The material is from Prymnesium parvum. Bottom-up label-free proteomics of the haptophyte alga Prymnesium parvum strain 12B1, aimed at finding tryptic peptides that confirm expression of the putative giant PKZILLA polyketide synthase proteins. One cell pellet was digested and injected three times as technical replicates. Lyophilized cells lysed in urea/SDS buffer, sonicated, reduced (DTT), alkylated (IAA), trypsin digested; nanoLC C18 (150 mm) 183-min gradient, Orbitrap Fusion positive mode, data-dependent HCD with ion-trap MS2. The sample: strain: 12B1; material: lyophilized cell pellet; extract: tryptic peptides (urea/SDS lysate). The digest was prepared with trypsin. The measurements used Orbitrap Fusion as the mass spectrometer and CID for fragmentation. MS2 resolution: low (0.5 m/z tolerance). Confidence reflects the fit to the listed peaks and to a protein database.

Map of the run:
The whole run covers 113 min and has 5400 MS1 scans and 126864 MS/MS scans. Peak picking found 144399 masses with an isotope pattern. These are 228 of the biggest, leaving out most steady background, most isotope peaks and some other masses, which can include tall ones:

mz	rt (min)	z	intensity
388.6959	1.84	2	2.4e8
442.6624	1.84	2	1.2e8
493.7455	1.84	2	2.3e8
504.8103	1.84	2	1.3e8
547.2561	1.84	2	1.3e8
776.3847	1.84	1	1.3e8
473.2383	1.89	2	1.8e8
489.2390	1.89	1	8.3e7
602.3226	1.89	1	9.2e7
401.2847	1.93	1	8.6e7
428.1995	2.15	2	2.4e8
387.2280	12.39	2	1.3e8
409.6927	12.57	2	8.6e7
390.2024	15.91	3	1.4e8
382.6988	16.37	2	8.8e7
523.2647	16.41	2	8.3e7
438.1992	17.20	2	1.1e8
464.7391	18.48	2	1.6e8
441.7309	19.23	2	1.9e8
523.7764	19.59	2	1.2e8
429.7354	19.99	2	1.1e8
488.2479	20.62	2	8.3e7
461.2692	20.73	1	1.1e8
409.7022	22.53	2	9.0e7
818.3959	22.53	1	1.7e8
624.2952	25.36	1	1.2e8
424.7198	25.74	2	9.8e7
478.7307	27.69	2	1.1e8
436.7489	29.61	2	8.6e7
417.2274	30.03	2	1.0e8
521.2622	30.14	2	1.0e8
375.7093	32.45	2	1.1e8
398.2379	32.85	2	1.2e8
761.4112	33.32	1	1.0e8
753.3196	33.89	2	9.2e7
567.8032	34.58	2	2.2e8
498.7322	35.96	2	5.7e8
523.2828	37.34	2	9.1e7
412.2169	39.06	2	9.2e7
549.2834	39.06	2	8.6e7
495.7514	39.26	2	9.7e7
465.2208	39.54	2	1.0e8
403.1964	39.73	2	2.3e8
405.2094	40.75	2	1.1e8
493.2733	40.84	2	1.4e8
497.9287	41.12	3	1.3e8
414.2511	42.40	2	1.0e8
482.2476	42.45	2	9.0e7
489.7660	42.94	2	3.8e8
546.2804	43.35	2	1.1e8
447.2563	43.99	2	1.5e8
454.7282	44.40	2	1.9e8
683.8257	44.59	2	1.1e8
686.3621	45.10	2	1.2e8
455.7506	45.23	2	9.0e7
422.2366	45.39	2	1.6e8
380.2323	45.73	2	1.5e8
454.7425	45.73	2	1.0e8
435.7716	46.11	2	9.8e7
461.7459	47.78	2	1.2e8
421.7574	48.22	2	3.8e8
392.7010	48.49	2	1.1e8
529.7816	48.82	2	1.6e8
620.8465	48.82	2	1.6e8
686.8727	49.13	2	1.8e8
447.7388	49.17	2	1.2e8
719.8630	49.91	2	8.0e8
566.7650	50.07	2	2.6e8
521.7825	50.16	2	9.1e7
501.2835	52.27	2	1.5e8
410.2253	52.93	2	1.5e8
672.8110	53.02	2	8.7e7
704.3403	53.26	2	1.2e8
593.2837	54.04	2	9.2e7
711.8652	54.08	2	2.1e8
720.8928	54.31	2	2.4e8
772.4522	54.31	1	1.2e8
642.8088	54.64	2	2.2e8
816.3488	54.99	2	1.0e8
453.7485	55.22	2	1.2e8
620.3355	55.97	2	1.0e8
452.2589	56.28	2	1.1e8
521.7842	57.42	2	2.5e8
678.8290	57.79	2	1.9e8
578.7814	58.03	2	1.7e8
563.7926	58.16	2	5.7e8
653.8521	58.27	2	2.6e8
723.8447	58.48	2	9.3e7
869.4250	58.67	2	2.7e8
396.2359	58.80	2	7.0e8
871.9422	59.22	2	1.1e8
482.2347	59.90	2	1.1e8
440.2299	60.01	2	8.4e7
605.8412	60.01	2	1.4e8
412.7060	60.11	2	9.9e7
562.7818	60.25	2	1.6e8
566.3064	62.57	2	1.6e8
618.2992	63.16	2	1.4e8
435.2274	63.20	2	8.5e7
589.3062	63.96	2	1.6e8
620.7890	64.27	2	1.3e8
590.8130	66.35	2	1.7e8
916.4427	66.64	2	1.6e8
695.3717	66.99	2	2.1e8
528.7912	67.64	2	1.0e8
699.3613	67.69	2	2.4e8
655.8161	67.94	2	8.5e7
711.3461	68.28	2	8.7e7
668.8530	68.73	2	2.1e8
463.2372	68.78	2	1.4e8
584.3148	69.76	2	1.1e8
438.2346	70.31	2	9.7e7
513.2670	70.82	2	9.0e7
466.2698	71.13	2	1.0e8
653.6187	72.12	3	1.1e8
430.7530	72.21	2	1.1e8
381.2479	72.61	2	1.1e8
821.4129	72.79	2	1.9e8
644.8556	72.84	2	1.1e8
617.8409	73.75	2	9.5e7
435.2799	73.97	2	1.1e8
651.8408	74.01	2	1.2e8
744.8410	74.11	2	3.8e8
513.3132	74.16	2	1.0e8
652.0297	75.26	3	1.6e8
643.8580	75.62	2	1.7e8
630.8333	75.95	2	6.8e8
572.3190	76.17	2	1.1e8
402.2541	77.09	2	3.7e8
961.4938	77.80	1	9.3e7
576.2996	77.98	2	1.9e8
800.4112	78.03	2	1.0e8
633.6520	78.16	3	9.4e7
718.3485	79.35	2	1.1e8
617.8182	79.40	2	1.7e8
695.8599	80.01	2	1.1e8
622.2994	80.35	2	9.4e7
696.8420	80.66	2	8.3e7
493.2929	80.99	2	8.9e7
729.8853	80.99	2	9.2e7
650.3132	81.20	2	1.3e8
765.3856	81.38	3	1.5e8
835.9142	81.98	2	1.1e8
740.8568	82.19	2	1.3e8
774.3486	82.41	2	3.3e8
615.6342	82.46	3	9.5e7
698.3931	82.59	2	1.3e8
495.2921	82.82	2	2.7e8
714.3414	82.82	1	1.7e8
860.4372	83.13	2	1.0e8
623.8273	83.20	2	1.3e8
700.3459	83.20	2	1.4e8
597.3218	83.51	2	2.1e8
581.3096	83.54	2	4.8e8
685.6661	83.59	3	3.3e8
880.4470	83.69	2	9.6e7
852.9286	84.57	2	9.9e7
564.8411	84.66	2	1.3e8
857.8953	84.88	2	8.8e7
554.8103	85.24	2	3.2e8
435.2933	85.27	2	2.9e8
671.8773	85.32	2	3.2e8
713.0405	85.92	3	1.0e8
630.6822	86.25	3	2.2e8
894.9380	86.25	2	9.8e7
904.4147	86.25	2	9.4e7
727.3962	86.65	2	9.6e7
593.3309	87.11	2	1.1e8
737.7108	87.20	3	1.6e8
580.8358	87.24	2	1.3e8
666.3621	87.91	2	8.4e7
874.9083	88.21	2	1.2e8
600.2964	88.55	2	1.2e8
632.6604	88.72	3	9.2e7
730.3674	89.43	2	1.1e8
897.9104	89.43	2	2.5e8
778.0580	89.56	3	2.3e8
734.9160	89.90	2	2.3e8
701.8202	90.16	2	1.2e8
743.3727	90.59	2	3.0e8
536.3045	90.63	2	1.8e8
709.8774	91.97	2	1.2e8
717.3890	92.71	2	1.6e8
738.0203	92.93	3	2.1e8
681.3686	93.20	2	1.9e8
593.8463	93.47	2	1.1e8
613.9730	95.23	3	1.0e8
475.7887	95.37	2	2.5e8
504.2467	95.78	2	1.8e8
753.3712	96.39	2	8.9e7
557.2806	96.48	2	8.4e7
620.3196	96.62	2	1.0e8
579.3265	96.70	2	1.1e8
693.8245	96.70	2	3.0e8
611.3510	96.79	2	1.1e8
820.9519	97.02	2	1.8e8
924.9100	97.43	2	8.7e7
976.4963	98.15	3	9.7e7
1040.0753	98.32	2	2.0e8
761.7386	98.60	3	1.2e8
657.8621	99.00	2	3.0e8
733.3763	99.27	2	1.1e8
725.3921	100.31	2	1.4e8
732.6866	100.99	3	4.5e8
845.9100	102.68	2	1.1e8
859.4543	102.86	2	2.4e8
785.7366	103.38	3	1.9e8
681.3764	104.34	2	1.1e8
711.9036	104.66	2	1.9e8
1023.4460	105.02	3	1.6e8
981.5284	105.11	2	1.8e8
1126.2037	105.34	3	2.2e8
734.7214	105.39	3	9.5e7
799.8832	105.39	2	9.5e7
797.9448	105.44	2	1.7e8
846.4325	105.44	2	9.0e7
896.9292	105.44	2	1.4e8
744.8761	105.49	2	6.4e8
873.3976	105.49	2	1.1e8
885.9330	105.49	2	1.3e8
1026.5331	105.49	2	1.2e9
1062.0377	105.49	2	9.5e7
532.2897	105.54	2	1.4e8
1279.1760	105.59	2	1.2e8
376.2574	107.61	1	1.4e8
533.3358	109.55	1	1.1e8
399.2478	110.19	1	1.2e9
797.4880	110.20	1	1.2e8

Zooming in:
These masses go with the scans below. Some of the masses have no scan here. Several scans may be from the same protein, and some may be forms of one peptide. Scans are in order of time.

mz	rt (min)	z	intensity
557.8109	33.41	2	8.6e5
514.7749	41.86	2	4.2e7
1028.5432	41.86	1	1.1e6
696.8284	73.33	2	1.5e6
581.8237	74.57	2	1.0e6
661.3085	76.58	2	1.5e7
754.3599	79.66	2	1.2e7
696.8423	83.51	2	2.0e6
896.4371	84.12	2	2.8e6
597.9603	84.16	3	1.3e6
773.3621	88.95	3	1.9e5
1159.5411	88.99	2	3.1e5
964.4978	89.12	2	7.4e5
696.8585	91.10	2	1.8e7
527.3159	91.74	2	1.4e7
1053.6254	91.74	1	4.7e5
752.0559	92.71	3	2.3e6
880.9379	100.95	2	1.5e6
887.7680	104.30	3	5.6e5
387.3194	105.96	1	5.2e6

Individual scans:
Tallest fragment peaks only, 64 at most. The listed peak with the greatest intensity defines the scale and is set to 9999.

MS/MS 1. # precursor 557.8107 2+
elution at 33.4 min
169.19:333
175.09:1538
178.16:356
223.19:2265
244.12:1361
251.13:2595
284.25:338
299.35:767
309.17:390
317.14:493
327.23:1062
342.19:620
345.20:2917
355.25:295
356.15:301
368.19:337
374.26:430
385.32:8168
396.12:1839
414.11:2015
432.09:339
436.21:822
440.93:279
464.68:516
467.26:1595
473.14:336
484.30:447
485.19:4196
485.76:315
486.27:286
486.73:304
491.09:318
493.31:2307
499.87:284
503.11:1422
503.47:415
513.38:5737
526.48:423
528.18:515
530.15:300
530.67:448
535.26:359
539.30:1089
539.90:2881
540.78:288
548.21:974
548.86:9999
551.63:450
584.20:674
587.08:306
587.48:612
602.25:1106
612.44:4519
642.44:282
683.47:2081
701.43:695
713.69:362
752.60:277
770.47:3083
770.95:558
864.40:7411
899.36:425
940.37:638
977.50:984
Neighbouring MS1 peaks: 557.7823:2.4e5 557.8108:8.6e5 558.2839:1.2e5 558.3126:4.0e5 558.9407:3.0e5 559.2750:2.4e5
Ion assignments:
169.19 b2-H2O
175.09 y1
244.12 b3
317.14 a4
327.23 b4-H2O
345.20 b4
368.19 y3-NH3
385.32 y3
432.09 b5
436.21 y8^2
485.19 b6-H2O
493.31 y10^2
503.11 b6
513.38 y4
548.86 p-H2O^2
584.20 b7-H2O
602.25 b7
612.44 y5
683.47 y6
770.47 y7
Candidate sequences:
- (+42.01)-SGGTSAVKPLR - almost certain
From: Uncharacterized protein (AB1Y20_007450, A0AB34IVB5)

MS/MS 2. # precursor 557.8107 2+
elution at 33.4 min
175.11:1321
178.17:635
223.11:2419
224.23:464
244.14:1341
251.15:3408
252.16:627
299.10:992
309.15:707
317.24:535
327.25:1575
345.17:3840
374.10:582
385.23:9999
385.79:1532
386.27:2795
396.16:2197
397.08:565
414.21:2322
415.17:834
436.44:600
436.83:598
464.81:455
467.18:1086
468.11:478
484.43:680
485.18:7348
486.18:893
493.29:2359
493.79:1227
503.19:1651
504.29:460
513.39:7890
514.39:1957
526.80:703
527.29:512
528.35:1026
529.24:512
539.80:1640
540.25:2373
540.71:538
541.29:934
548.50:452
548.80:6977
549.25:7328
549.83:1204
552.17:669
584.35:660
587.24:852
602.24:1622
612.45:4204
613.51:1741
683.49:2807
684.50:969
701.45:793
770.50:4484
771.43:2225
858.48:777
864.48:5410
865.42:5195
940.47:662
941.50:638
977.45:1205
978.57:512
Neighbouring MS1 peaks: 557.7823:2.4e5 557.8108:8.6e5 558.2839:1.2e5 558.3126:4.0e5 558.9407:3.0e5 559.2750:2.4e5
Same precursor as scan 1 and at about the same time. Recurring here: scan 1's y1, y3, y4, y5, y6, y7, y8^2 and y10^2.
Ion assignments:
175.11 y1
244.14 b3
317.24 a4
327.25 b4-H2O
345.17 b4
385.23 y3
385.79 y7^2
414.21 b5-H2O
415.17 b5-H2O+i
436.44 y8^2
464.81 y9^2
485.18 b6-H2O
486.18 b6-H2O+i
493.29 y10^2
503.19 b6
504.29 b6+i
513.39 y4
514.39 y4+i
549.25 p-H2O^2
584.35 b7-H2O
602.24 b7
612.45 y5
613.51 y5+i
683.49 y6
684.50 y6+i
770.50 y7
771.43 y7+i
940.47 b10
Candidate sequences:
- (+42.01)-SGGTSAVKPLR - almost certain
From: Uncharacterized protein (AB1Y20_007450, A0AB34IVB5)

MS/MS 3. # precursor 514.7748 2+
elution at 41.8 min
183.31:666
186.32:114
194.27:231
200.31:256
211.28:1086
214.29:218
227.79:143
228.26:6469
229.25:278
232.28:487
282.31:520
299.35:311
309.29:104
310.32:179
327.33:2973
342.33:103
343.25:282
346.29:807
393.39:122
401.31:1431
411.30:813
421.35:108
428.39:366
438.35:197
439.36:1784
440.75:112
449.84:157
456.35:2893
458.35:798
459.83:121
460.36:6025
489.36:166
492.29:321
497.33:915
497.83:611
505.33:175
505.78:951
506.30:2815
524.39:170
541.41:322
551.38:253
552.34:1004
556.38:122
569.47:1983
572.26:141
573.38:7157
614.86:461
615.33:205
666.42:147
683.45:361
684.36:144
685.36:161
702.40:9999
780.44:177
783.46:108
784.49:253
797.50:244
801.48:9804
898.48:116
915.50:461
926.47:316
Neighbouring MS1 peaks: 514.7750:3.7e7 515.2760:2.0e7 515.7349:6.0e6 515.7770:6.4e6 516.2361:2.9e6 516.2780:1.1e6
Ion assignments:
200.31 a2
211.28 b2-NH3
214.29 y2-H2O
228.26 b2
232.28 y2
299.35 a3
327.33 b3
346.29 y3
401.31 y7^2
428.39 a4
439.36 b4-NH3
456.35 b4
458.35 y8^2
460.36 y4
505.78 p-H2O^2
541.41 a5
551.38 b5-H2O
552.34 b5-NH3
569.47 b5
573.38 y5
683.45 b6
702.40 y6
784.49 y7-NH3
797.50 b7
801.48 y7
915.50 y8
Candidate sequences:
- LNVEINNGR - almost certain
From: Light harvesting protein (AB1Y20_006543, A0AB34J0Z7)

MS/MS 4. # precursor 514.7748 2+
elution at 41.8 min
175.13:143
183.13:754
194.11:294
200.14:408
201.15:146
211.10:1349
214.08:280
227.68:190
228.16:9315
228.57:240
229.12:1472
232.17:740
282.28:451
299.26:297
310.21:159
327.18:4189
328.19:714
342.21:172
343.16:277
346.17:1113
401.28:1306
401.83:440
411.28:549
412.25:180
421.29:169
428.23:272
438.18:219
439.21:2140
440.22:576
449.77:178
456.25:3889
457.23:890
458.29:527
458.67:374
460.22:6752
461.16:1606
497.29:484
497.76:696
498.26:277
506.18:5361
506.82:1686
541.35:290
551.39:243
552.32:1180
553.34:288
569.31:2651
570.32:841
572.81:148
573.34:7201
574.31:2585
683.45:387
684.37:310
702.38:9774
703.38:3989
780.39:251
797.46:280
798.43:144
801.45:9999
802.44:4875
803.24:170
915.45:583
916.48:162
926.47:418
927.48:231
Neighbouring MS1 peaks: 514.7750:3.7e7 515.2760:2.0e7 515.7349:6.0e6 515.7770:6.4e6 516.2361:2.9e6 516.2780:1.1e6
Same precursor as scan 3 and at about the same time. The peaks in common include that scan's y2, y3, y4, y5, y6, y7, y7^2 and y8.
Ion assignments:
175.13 y1
200.14 a2
211.10 b2-NH3
214.08 y2-H2O
228.16 b2
232.17 y2
299.26 a3
310.21 b3-NH3
327.18 b3
346.17 y3
401.28 y7^2
428.23 a4
438.18 b4-H2O
439.21 b4-NH3
440.22 b4-NH3+i
456.25 b4
457.23 b4+i
460.22 y4
461.16 y4+i
506.18 p-H2O^2
541.35 a5
551.39 b5-H2O
552.32 b5-NH3
553.34 b5-NH3+i
569.31 b5
570.32 b5+i
573.34 y5
574.31 y5+i
683.45 b6
702.38 y6
703.38 y6+i
780.39 b7-NH3
797.46 b7
798.43 b7+i
801.45 y7
802.44 y7+i
915.45 y8
916.48 y8+i
Candidate sequences:
- LNVEINNGR - almost certain
From: Light harvesting protein (AB1Y20_006543, A0AB34J0Z7)

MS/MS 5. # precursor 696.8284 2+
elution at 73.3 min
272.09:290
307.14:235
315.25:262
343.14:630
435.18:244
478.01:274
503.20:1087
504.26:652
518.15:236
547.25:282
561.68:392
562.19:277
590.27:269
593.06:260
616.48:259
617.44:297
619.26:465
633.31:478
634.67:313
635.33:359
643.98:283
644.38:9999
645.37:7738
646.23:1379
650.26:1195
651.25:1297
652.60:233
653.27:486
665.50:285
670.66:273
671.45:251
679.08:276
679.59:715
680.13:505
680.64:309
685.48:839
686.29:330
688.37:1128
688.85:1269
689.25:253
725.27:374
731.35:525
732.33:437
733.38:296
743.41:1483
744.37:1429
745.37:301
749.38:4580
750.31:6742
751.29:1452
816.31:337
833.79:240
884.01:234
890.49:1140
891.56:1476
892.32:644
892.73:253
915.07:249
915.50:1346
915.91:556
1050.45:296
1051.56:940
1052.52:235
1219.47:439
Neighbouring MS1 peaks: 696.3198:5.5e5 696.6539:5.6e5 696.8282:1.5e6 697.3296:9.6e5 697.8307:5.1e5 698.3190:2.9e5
Ion assignments:
272.09 b3
315.25 a4
343.14 b4
503.20 b5
547.25 y5
644.38 y6
650.26 b6
731.35 b7-H2O
743.41 y7
749.38 b7
890.49 y8
915.50 b9-H2O
1050.45 y9
1219.47 y11-NH3
Candidate sequences:
- GVDAC(+57.02)FVPSDAVR - almost certain
From: monogalactosyldiacylglycerol synthase (AB1Y20_018866, A0AB34JPV9)

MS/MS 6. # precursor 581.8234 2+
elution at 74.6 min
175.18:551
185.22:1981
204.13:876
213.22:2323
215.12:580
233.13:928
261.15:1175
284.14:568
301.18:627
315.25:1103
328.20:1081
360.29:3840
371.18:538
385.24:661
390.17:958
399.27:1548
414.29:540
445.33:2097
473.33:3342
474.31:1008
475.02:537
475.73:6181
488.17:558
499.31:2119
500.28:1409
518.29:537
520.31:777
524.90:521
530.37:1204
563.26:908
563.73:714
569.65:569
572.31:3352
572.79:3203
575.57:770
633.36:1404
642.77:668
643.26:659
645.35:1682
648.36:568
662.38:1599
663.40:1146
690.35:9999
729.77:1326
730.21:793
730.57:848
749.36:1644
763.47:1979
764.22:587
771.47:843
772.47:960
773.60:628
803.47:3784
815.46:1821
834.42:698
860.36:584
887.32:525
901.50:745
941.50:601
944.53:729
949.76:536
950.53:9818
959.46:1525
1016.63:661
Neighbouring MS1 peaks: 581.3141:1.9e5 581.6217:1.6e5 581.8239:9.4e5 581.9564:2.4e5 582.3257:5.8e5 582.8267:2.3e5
Ion assignments:
185.22 a2
204.13 y2
213.22 b2
360.29 b3
390.17 y4
445.33 a4
473.33 b4
474.31 b4+i
475.73 y9^2
518.29 y5
530.37 b5
572.79 p-H2O^2
633.36 y6
645.35 b6
690.35 y7
803.47 y8
860.36 b8
941.50 b9-H2O
950.53 y9
959.46 b9
1016.63 b10
Candidate sequences:
- LVFIGDQSVGK - almost certain
From: Uncharacterized protein (AB1Y20_007450, A0AB34IVB5)

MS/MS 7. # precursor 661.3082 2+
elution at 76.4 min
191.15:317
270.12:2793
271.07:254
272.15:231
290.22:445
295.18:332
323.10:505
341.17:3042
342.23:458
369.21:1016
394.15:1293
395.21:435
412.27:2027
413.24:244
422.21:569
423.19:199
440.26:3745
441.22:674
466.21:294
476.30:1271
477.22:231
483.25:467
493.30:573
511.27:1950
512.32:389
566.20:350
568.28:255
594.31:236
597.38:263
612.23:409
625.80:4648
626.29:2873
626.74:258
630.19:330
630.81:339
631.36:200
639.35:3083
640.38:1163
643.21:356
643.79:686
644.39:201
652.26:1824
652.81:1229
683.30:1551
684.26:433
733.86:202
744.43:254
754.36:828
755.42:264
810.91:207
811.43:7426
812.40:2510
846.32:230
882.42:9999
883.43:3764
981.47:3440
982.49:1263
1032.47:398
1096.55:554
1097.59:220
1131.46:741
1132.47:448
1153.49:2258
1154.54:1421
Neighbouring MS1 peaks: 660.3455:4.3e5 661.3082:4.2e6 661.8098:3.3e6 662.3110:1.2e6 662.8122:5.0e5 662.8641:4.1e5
Ion assignments: none made
Candidate sequences: no peptide assigned

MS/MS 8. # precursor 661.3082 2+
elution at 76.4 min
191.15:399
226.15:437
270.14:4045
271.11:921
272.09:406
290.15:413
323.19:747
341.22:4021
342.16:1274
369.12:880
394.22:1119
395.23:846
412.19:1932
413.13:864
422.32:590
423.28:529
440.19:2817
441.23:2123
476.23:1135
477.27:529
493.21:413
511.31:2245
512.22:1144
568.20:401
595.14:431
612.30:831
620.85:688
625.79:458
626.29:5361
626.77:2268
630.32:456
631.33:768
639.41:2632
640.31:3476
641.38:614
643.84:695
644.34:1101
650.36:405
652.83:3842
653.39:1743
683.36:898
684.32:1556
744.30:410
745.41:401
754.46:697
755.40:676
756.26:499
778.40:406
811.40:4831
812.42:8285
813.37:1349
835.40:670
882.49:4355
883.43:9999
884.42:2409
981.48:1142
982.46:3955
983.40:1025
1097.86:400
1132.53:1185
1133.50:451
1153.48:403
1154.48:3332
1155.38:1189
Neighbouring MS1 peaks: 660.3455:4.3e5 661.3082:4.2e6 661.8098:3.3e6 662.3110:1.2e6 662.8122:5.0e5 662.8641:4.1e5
Ion assignments: none made
Candidate sequences: no peptide assigned

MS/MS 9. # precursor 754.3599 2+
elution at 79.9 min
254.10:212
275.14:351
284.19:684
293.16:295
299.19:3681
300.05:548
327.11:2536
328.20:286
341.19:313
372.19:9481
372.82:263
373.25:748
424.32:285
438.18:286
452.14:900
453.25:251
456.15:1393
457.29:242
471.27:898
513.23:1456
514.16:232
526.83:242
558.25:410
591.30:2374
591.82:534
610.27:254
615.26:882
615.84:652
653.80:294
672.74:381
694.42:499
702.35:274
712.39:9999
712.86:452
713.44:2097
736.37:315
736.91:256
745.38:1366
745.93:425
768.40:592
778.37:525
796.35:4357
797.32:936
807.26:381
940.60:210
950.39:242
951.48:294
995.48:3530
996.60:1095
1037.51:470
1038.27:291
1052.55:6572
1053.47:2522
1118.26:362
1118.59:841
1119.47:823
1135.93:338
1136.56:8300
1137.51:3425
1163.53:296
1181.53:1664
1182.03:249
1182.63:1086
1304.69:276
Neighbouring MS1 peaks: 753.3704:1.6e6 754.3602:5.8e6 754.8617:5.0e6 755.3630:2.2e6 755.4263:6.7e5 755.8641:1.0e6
Ion assignments:
275.14 y3
299.19 a2
327.11 b2
372.19 y4
438.18 b3-H2O
456.15 b3
457.29 b3+i
471.27 y5
513.23 b4
514.16 b4+i
526.83 y11^2
558.25 y6
591.30 y12^2
610.27 b5
615.26 y7
694.42 y8-H2O
712.39 y8
745.38 p-H2O^2
768.40 a6
778.37 b6-H2O
796.35 b6
797.32 b6+i
950.39 b8
995.48 y10
996.60 y10+i
1037.51 b9
1052.55 y11
1053.47 y11+i
1118.59 b10-H2O
1136.56 b10
1137.51 b10+i
1163.53 y12-H2O
1181.53 y12
1304.69 b12
Candidate sequences:
- YYEGPWPGSVPAGK - almost certain
From: Light harvesting protein (AB1Y20_006543, A0AB34J0Z7)

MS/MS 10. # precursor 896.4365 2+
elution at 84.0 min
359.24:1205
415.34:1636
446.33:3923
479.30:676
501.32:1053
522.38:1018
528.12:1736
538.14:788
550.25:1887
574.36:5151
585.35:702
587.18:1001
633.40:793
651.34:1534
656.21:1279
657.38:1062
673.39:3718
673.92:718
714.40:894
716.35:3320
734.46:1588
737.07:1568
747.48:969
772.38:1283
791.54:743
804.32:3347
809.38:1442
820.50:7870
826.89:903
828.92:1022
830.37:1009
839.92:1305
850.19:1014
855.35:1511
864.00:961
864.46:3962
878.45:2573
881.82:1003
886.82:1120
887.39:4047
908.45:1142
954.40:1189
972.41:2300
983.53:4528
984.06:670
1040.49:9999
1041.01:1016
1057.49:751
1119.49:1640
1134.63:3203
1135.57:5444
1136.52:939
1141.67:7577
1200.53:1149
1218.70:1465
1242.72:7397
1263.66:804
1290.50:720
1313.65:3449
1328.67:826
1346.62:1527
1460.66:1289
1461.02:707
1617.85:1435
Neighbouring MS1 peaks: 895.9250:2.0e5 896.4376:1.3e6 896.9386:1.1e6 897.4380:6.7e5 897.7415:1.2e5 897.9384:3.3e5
Ion assignments:
359.24 y3
446.33 y4
479.30 b4
550.25 b5
574.36 y5
633.40 b6-H2O
651.34 b6
673.39 y6
734.46 b7-H2O
791.54 b8-H2O
804.32 y14^2
809.38 b8
820.50 y7
839.92 y15^2
887.39 p-H2O^2
954.40 b9-H2O
972.41 b9
983.53 y8
1040.49 y9
1119.49 b10
1141.67 y10
1200.53 b11-H2O
1218.70 b11
1242.72 y11
1313.65 y12
1328.67 b12-H2O
1346.62 b12
1460.66 y13
1617.85 b15
Candidate sequences:
- IAM(+15.99)M(+15.99)ATTGYFVQSALR - almost certain
From: Light harvesting protein (AB1Y20_006543, A0AB34J0Z7)

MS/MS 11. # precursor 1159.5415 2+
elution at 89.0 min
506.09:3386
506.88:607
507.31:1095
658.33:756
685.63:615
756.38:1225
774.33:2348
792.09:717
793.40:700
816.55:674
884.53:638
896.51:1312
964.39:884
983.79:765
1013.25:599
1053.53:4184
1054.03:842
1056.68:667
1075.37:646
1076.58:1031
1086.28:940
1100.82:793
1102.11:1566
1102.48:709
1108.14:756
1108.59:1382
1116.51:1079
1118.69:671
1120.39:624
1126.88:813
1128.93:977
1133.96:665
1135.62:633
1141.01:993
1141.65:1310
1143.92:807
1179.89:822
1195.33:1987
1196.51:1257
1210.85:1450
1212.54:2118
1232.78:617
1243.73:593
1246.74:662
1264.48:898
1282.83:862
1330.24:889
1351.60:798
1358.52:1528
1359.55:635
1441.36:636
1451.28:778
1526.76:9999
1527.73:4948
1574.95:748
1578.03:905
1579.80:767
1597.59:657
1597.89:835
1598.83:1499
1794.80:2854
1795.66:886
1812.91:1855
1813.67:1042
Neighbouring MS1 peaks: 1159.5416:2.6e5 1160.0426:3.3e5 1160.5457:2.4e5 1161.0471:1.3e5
Ion assignments:
506.09 y4
774.33 b9-H2O
1108.59 y11
1210.85 b13
1358.52 y13
1359.55 y13+i
1526.76 y15
1527.73 y15+i
1579.80 y16-H2O
1597.89 y16
1794.80 b20-H2O
1795.66 b20-H2O+i
1812.91 b20
Candidate sequences:
- VSFASGTAAPAYSC(+57.02)AGGGSIPFSR - highly likely
From: NADH:ubiquinone oxidoreductase intermediate-associated protein 30 domain-containing protein (AB1Y20_020795, A0AB34K0G4)

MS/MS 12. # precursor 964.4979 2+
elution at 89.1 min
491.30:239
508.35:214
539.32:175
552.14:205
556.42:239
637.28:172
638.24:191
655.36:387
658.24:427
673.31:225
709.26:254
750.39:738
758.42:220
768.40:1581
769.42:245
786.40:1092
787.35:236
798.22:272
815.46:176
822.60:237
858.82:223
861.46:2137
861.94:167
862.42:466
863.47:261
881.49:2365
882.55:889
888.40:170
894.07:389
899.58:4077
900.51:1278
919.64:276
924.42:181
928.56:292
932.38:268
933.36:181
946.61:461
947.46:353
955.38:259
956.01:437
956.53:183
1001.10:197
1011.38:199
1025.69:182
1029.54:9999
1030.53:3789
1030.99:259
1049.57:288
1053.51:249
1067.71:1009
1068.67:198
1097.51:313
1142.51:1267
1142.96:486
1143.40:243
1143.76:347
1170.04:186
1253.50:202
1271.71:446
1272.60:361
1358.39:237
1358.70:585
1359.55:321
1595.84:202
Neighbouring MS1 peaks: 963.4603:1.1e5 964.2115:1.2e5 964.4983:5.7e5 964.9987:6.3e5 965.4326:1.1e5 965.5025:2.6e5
Ion assignments:
491.30 y5
758.42 a7
768.40 b7-H2O
786.40 b7
787.35 b7+i
861.46 y9
881.49 b8-H2O
882.55 b8-H2O+i
899.58 b8
900.51 b8+i
1029.54 y11
1030.53 y11+i
1049.57 b10-H2O
1067.71 b10
1068.67 b10+i
1142.51 y12
1271.71 y13
1272.60 y13+i
1358.70 y14
1359.55 y14+i
1595.84 b16
Candidate sequences:
- LLTELSELPAPSADGTGTR - highly likely
From: THO complex subunit 2 (AB1Y20_013522, A0AB34IG36)

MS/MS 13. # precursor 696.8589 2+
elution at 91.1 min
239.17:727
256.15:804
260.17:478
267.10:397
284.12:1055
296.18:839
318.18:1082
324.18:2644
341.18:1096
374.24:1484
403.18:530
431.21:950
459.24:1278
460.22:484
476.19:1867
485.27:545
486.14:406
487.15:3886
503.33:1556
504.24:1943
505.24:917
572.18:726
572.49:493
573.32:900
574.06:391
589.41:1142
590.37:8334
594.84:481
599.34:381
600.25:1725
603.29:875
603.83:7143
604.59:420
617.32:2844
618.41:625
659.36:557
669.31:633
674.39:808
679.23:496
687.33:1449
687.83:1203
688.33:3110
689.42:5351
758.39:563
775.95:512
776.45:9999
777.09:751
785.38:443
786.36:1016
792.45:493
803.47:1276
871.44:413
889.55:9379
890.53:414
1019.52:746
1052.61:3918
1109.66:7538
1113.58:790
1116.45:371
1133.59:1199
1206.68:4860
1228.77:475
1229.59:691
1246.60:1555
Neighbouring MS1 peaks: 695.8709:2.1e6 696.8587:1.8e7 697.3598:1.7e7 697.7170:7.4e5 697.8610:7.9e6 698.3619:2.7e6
Ion assignments:
256.15 a2
260.17 y2
284.12 b2
324.18 b3-NH3
341.18 b3
374.24 y3
476.19 a4
485.27 y4-H2O
503.33 y4
504.24 b4
572.49 y5-H2O
573.32 y5-NH3
589.41 a5
590.37 y5
594.84 y11-H2O^2
599.34 b5-H2O
603.83 y11^2
617.32 b5
618.41 b5+i
688.33 p-H2O^2
689.42 y6
758.39 y7-H2O
776.45 y7
785.38 b7-H2O
803.47 b7
871.44 y8-H2O
889.55 y8
1019.52 b9
1052.61 y9
1109.66 y10
1116.45 b10-NH3
1133.59 b10
1206.68 y11
1228.77 b11-H2O
1229.59 b11-NH3
1246.60 b11
Candidate sequences:
- WPGYLSVSENIK - almost certain
From: Light harvesting protein (AB1Y20_006543, A0AB34J0Z7)

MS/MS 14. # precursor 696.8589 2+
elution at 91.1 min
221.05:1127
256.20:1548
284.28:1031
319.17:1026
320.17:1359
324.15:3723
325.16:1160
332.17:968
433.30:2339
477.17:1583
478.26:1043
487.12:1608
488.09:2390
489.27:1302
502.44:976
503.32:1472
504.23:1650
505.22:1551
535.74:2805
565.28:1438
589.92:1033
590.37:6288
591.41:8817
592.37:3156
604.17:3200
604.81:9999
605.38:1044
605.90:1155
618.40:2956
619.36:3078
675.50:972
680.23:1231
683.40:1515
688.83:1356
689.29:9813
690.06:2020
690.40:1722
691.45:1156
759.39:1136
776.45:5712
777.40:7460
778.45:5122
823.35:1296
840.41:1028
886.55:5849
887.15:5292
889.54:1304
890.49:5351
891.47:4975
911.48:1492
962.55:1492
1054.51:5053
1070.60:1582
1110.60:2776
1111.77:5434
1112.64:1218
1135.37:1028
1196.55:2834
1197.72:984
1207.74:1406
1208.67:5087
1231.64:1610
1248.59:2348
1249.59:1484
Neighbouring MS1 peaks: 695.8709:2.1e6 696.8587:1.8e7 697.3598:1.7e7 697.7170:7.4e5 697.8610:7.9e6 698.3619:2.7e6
The same precursor as scan 13 and at about the same time. The peaks in common include that scan's b2, b4, y4, y5, y6, y7, y8 and y11^2.
Ion assignments:
256.20 a2
284.28 b2
503.32 y4
504.23 b4
590.37 y5
604.17 y11^2
689.29 y6
759.39 y7-NH3
776.45 y7
889.54 y8
890.49 b8
Candidate sequences:
- WPGYLSVSENIK - almost certain
From: Light harvesting protein (AB1Y20_006543, A0AB34J0Z7)

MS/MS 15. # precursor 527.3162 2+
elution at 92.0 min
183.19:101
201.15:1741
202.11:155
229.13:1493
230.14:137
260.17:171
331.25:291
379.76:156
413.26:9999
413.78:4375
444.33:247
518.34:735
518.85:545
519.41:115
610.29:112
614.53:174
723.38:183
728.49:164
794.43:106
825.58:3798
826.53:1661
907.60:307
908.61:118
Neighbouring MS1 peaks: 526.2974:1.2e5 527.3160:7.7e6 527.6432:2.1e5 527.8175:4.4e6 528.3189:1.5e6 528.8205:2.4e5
Ion assignments:
201.15 a2
229.13 b2
260.17 y2
331.25 y3
413.26 y8^2
444.33 y4
518.34 p-H2O^2
610.29 b6
723.38 b7
794.43 b8
825.58 y8
826.53 y8+i
907.60 b9
908.61 b9+i
Candidate sequences:
- DLPNGILALK - almost certain
From: Light harvesting protein (AB1Y20_006543, A0AB34J0Z7)

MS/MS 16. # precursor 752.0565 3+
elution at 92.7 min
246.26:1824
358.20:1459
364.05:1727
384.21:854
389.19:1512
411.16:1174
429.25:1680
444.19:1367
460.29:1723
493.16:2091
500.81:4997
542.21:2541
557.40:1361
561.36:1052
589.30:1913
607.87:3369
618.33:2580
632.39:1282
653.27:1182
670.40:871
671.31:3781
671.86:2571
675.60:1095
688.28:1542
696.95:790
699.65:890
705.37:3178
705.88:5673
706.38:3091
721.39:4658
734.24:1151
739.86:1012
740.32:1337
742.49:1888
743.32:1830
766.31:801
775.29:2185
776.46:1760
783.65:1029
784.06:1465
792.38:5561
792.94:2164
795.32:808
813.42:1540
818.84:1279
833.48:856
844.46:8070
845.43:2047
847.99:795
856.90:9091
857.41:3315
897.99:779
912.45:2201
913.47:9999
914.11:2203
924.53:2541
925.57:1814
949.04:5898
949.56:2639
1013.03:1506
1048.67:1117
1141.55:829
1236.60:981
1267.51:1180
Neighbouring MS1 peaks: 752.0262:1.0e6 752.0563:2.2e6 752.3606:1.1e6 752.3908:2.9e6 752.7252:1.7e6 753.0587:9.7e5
Ion assignments:
246.26 y2
358.20 b4
411.16 b5-H2O
429.25 b5
460.29 y4
500.81 y9^2
542.21 b6
557.40 y10^2 or y5-H2O
607.87 y11^2
632.39 y6
653.27 b7-H2O
671.31 b7
671.86 y12^2
696.95 b14-H2O^2
699.65 y20^3
705.88 b14^2
721.39 y13^2
742.49 b8
792.38 y15^2
795.32 b9-H2O
813.42 b9
844.46 y8
845.43 y8+i
847.99 y16-H2O^2
856.90 y16^2
897.99 b18^2
912.45 b10
913.47 y17^2
949.04 y18^2
1013.03 y19^2
1048.67 y20^2
1141.55 b12
1236.60 b13-H2O
Candidate sequences:
- ASAQALEAAVQTLRPDGDVDVK - almost certain
From: monogalactosyldiacylglycerol synthase (AB1Y20_018866, A0AB34JPV9)

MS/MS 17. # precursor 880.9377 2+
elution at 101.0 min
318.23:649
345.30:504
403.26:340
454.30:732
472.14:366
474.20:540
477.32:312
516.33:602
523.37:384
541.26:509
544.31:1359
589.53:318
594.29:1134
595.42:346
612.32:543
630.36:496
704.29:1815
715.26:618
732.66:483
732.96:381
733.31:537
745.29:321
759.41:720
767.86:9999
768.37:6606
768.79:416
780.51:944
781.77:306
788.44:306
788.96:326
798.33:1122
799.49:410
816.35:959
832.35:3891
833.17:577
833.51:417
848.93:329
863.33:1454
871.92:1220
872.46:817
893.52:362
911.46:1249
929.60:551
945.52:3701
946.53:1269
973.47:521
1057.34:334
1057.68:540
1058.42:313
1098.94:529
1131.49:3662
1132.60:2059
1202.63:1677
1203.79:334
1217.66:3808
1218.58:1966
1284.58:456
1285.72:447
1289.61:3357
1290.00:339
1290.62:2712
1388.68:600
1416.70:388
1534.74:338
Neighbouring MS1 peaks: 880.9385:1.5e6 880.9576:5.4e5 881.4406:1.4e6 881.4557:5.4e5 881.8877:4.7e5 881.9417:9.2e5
Ion assignments:
345.30 y3
454.30 b5-H2O
472.14 b5
474.20 y4
541.26 b6-H2O
612.32 b7-H2O
630.36 b7
704.29 y6
745.29 y13^2
788.44 a8
788.96 y14^2
798.33 b8-H2O
799.49 b8-H2O+i
816.35 b8
832.35 y7
833.17 y7+i
871.92 p-H2O^2
911.46 b9-H2O
929.60 b9
945.52 y8
946.53 y8+i
1057.68 b10
1131.49 y9
1132.60 y9+i
1202.63 y10
1203.79 y10+i
1289.61 y11
1416.70 b13
Candidate sequences:
- IASTVSAWLQDDEGLR - almost certain
From: monogalactosyldiacylglycerol synthase (AB1Y20_018866, A0AB34JPV9)

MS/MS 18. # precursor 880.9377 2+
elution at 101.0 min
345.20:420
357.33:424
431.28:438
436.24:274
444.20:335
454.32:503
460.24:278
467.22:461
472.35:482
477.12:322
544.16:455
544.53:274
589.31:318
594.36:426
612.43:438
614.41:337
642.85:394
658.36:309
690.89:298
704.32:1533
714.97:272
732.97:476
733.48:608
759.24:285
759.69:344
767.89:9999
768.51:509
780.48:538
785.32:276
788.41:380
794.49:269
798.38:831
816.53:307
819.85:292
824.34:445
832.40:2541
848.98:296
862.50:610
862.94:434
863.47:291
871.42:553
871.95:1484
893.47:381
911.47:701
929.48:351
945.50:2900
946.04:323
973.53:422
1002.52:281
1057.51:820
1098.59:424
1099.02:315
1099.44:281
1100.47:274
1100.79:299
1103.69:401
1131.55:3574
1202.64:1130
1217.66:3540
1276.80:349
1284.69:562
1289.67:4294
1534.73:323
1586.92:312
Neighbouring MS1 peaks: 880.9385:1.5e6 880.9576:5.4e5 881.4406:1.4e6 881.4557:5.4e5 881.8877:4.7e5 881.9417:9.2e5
Same precursor as scan 17 and at about the same time. Recurring here: scan 17's b9, b10, y6, y7, y8, y9, y10 and y11.
Ion assignments:
444.20 a5
454.32 b5-H2O
472.35 b5
589.31 y5
612.43 b7-H2O
704.32 y6
788.41 a8
798.38 b8-H2O
816.53 b8
832.40 y7
871.95 p-H2O^2
911.47 b9-H2O
929.48 b9
945.50 y8
1057.51 b10
1131.55 y9
1202.64 y10
1289.67 y11
1586.92 b15
Candidate sequences:
- IASTVSAWLQDDEGLR - almost certain
From: monogalactosyldiacylglycerol synthase (AB1Y20_018866, A0AB34JPV9)

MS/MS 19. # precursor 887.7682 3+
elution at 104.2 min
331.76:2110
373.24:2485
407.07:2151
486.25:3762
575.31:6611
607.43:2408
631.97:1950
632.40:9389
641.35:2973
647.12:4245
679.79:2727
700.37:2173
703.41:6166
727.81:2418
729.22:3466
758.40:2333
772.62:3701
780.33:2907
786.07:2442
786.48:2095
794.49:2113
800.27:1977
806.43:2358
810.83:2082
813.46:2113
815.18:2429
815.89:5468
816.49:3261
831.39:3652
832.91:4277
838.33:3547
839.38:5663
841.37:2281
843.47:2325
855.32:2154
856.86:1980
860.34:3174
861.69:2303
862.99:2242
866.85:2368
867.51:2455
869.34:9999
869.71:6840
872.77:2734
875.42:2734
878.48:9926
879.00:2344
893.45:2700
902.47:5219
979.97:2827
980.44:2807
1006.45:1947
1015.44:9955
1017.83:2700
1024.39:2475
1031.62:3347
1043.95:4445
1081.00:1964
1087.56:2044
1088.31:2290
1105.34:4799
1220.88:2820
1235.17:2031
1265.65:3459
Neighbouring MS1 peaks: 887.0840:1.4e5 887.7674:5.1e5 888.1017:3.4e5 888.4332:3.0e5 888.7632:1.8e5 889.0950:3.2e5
Ion assignments:
373.24 b4
575.31 y5
632.40 y6
703.41 y7
758.40 y14^2
813.46 y8-H2O or b8-H2O
815.89 b15^2
831.39 y8 or b8
902.47 y9
979.97 b18^2
1006.45 b19-H2O^2
1015.44 b19^2
1031.62 y10
1043.95 b20^2
1087.56 y20^2
1235.17 b24-H2O^2
1265.65 y24^2
Candidate sequences:
- MAGIDTLEDLSKDQLEAQAGGETLR - highly likely
From: THO complex subunit 2 (AB1Y20_013522, A0AB34IG36)

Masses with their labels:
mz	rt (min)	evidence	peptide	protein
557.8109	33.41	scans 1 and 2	(+42.01)-SGGTSAVKPLR	Uncharacterized protein (A0AB34IVB5)
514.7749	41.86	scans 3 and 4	LNVEINNGR	Light harvesting protein (A0AB34J0Z7)
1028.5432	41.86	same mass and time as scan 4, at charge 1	LNVEINNGR	Light harvesting protein (A0AB34J0Z7)
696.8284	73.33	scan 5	GVDAC(+57.02)FVPSDAVR	monogalactosyldiacylglycerol synthase (A0AB34JPV9)
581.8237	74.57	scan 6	LVFIGDQSVGK	Uncharacterized protein (A0AB34IVB5)
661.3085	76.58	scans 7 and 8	no label	-
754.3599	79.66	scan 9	YYEGPWPGSVPAGK	Light harvesting protein (A0AB34J0Z7)
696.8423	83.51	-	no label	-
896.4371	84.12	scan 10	IAM(+15.99)M(+15.99)ATTGYFVQSALR	Light harvesting protein (A0AB34J0Z7)
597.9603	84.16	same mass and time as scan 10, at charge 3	IAM(+15.99)M(+15.99)ATTGYFVQSALR	Light harvesting protein (A0AB34J0Z7)
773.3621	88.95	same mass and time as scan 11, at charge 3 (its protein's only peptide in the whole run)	VSFASGTAAPAYSC(+57.02)AGGGSIPFSR	NADH:ubiquinone oxidoreductase intermediate-associated protein 30 domain-containing protein (A0AB34K0G4) (rests on one peptide)
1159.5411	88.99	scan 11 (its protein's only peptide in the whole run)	VSFASGTAAPAYSC(+57.02)AGGGSIPFSR	NADH:ubiquinone oxidoreductase intermediate-associated protein 30 domain-containing protein (A0AB34K0G4) (rests on one peptide)
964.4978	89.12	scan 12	LLTELSELPAPSADGTGTR	THO complex subunit 2 (A0AB34IG36)
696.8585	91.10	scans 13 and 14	WPGYLSVSENIK	Light harvesting protein (A0AB34J0Z7)
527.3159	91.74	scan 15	DLPNGILALK	Light harvesting protein (A0AB34J0Z7)
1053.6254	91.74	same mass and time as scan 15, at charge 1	DLPNGILALK	Light harvesting protein (A0AB34J0Z7)
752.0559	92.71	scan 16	ASAQALEAAVQTLRPDGDVDVK	monogalactosyldiacylglycerol synthase (A0AB34JPV9)
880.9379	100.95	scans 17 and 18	IASTVSAWLQDDEGLR	monogalactosyldiacylglycerol synthase (A0AB34JPV9)
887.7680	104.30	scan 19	MAGIDTLEDLSKDQLEAQAGGETLR	THO complex subunit 2 (A0AB34IG36)
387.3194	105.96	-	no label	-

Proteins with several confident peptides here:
- Scans 1, 2 and 6: 2 peptides of Uncharacterized protein (AB1Y20_007450, A0AB34IVB5). These scans cover residues 2-12 and 16-26 of its 213 residues.
- Scans 3, 4, 9, 10, 13, 14 and 15: 5 peptides of Light harvesting protein (AB1Y20_006543, A0AB34J0Z7). These scans cover residues 74-101, 104-113, 137-150 and 173-181 of its 205 residues.
- Scans 5, 16, 17 and 18: 3 peptides of monogalactosyldiacylglycerol synthase (AB1Y20_018866, A0AB34JPV9). These scans cover residues 47-68, 183-195 and 377-392 of its 427 residues.
- Scans 12 and 19: 2 peptides of THO complex subunit 2 (AB1Y20_013522, A0AB34IG36). These scans cover residues 180-198 and 740-764 of its 1645 residues.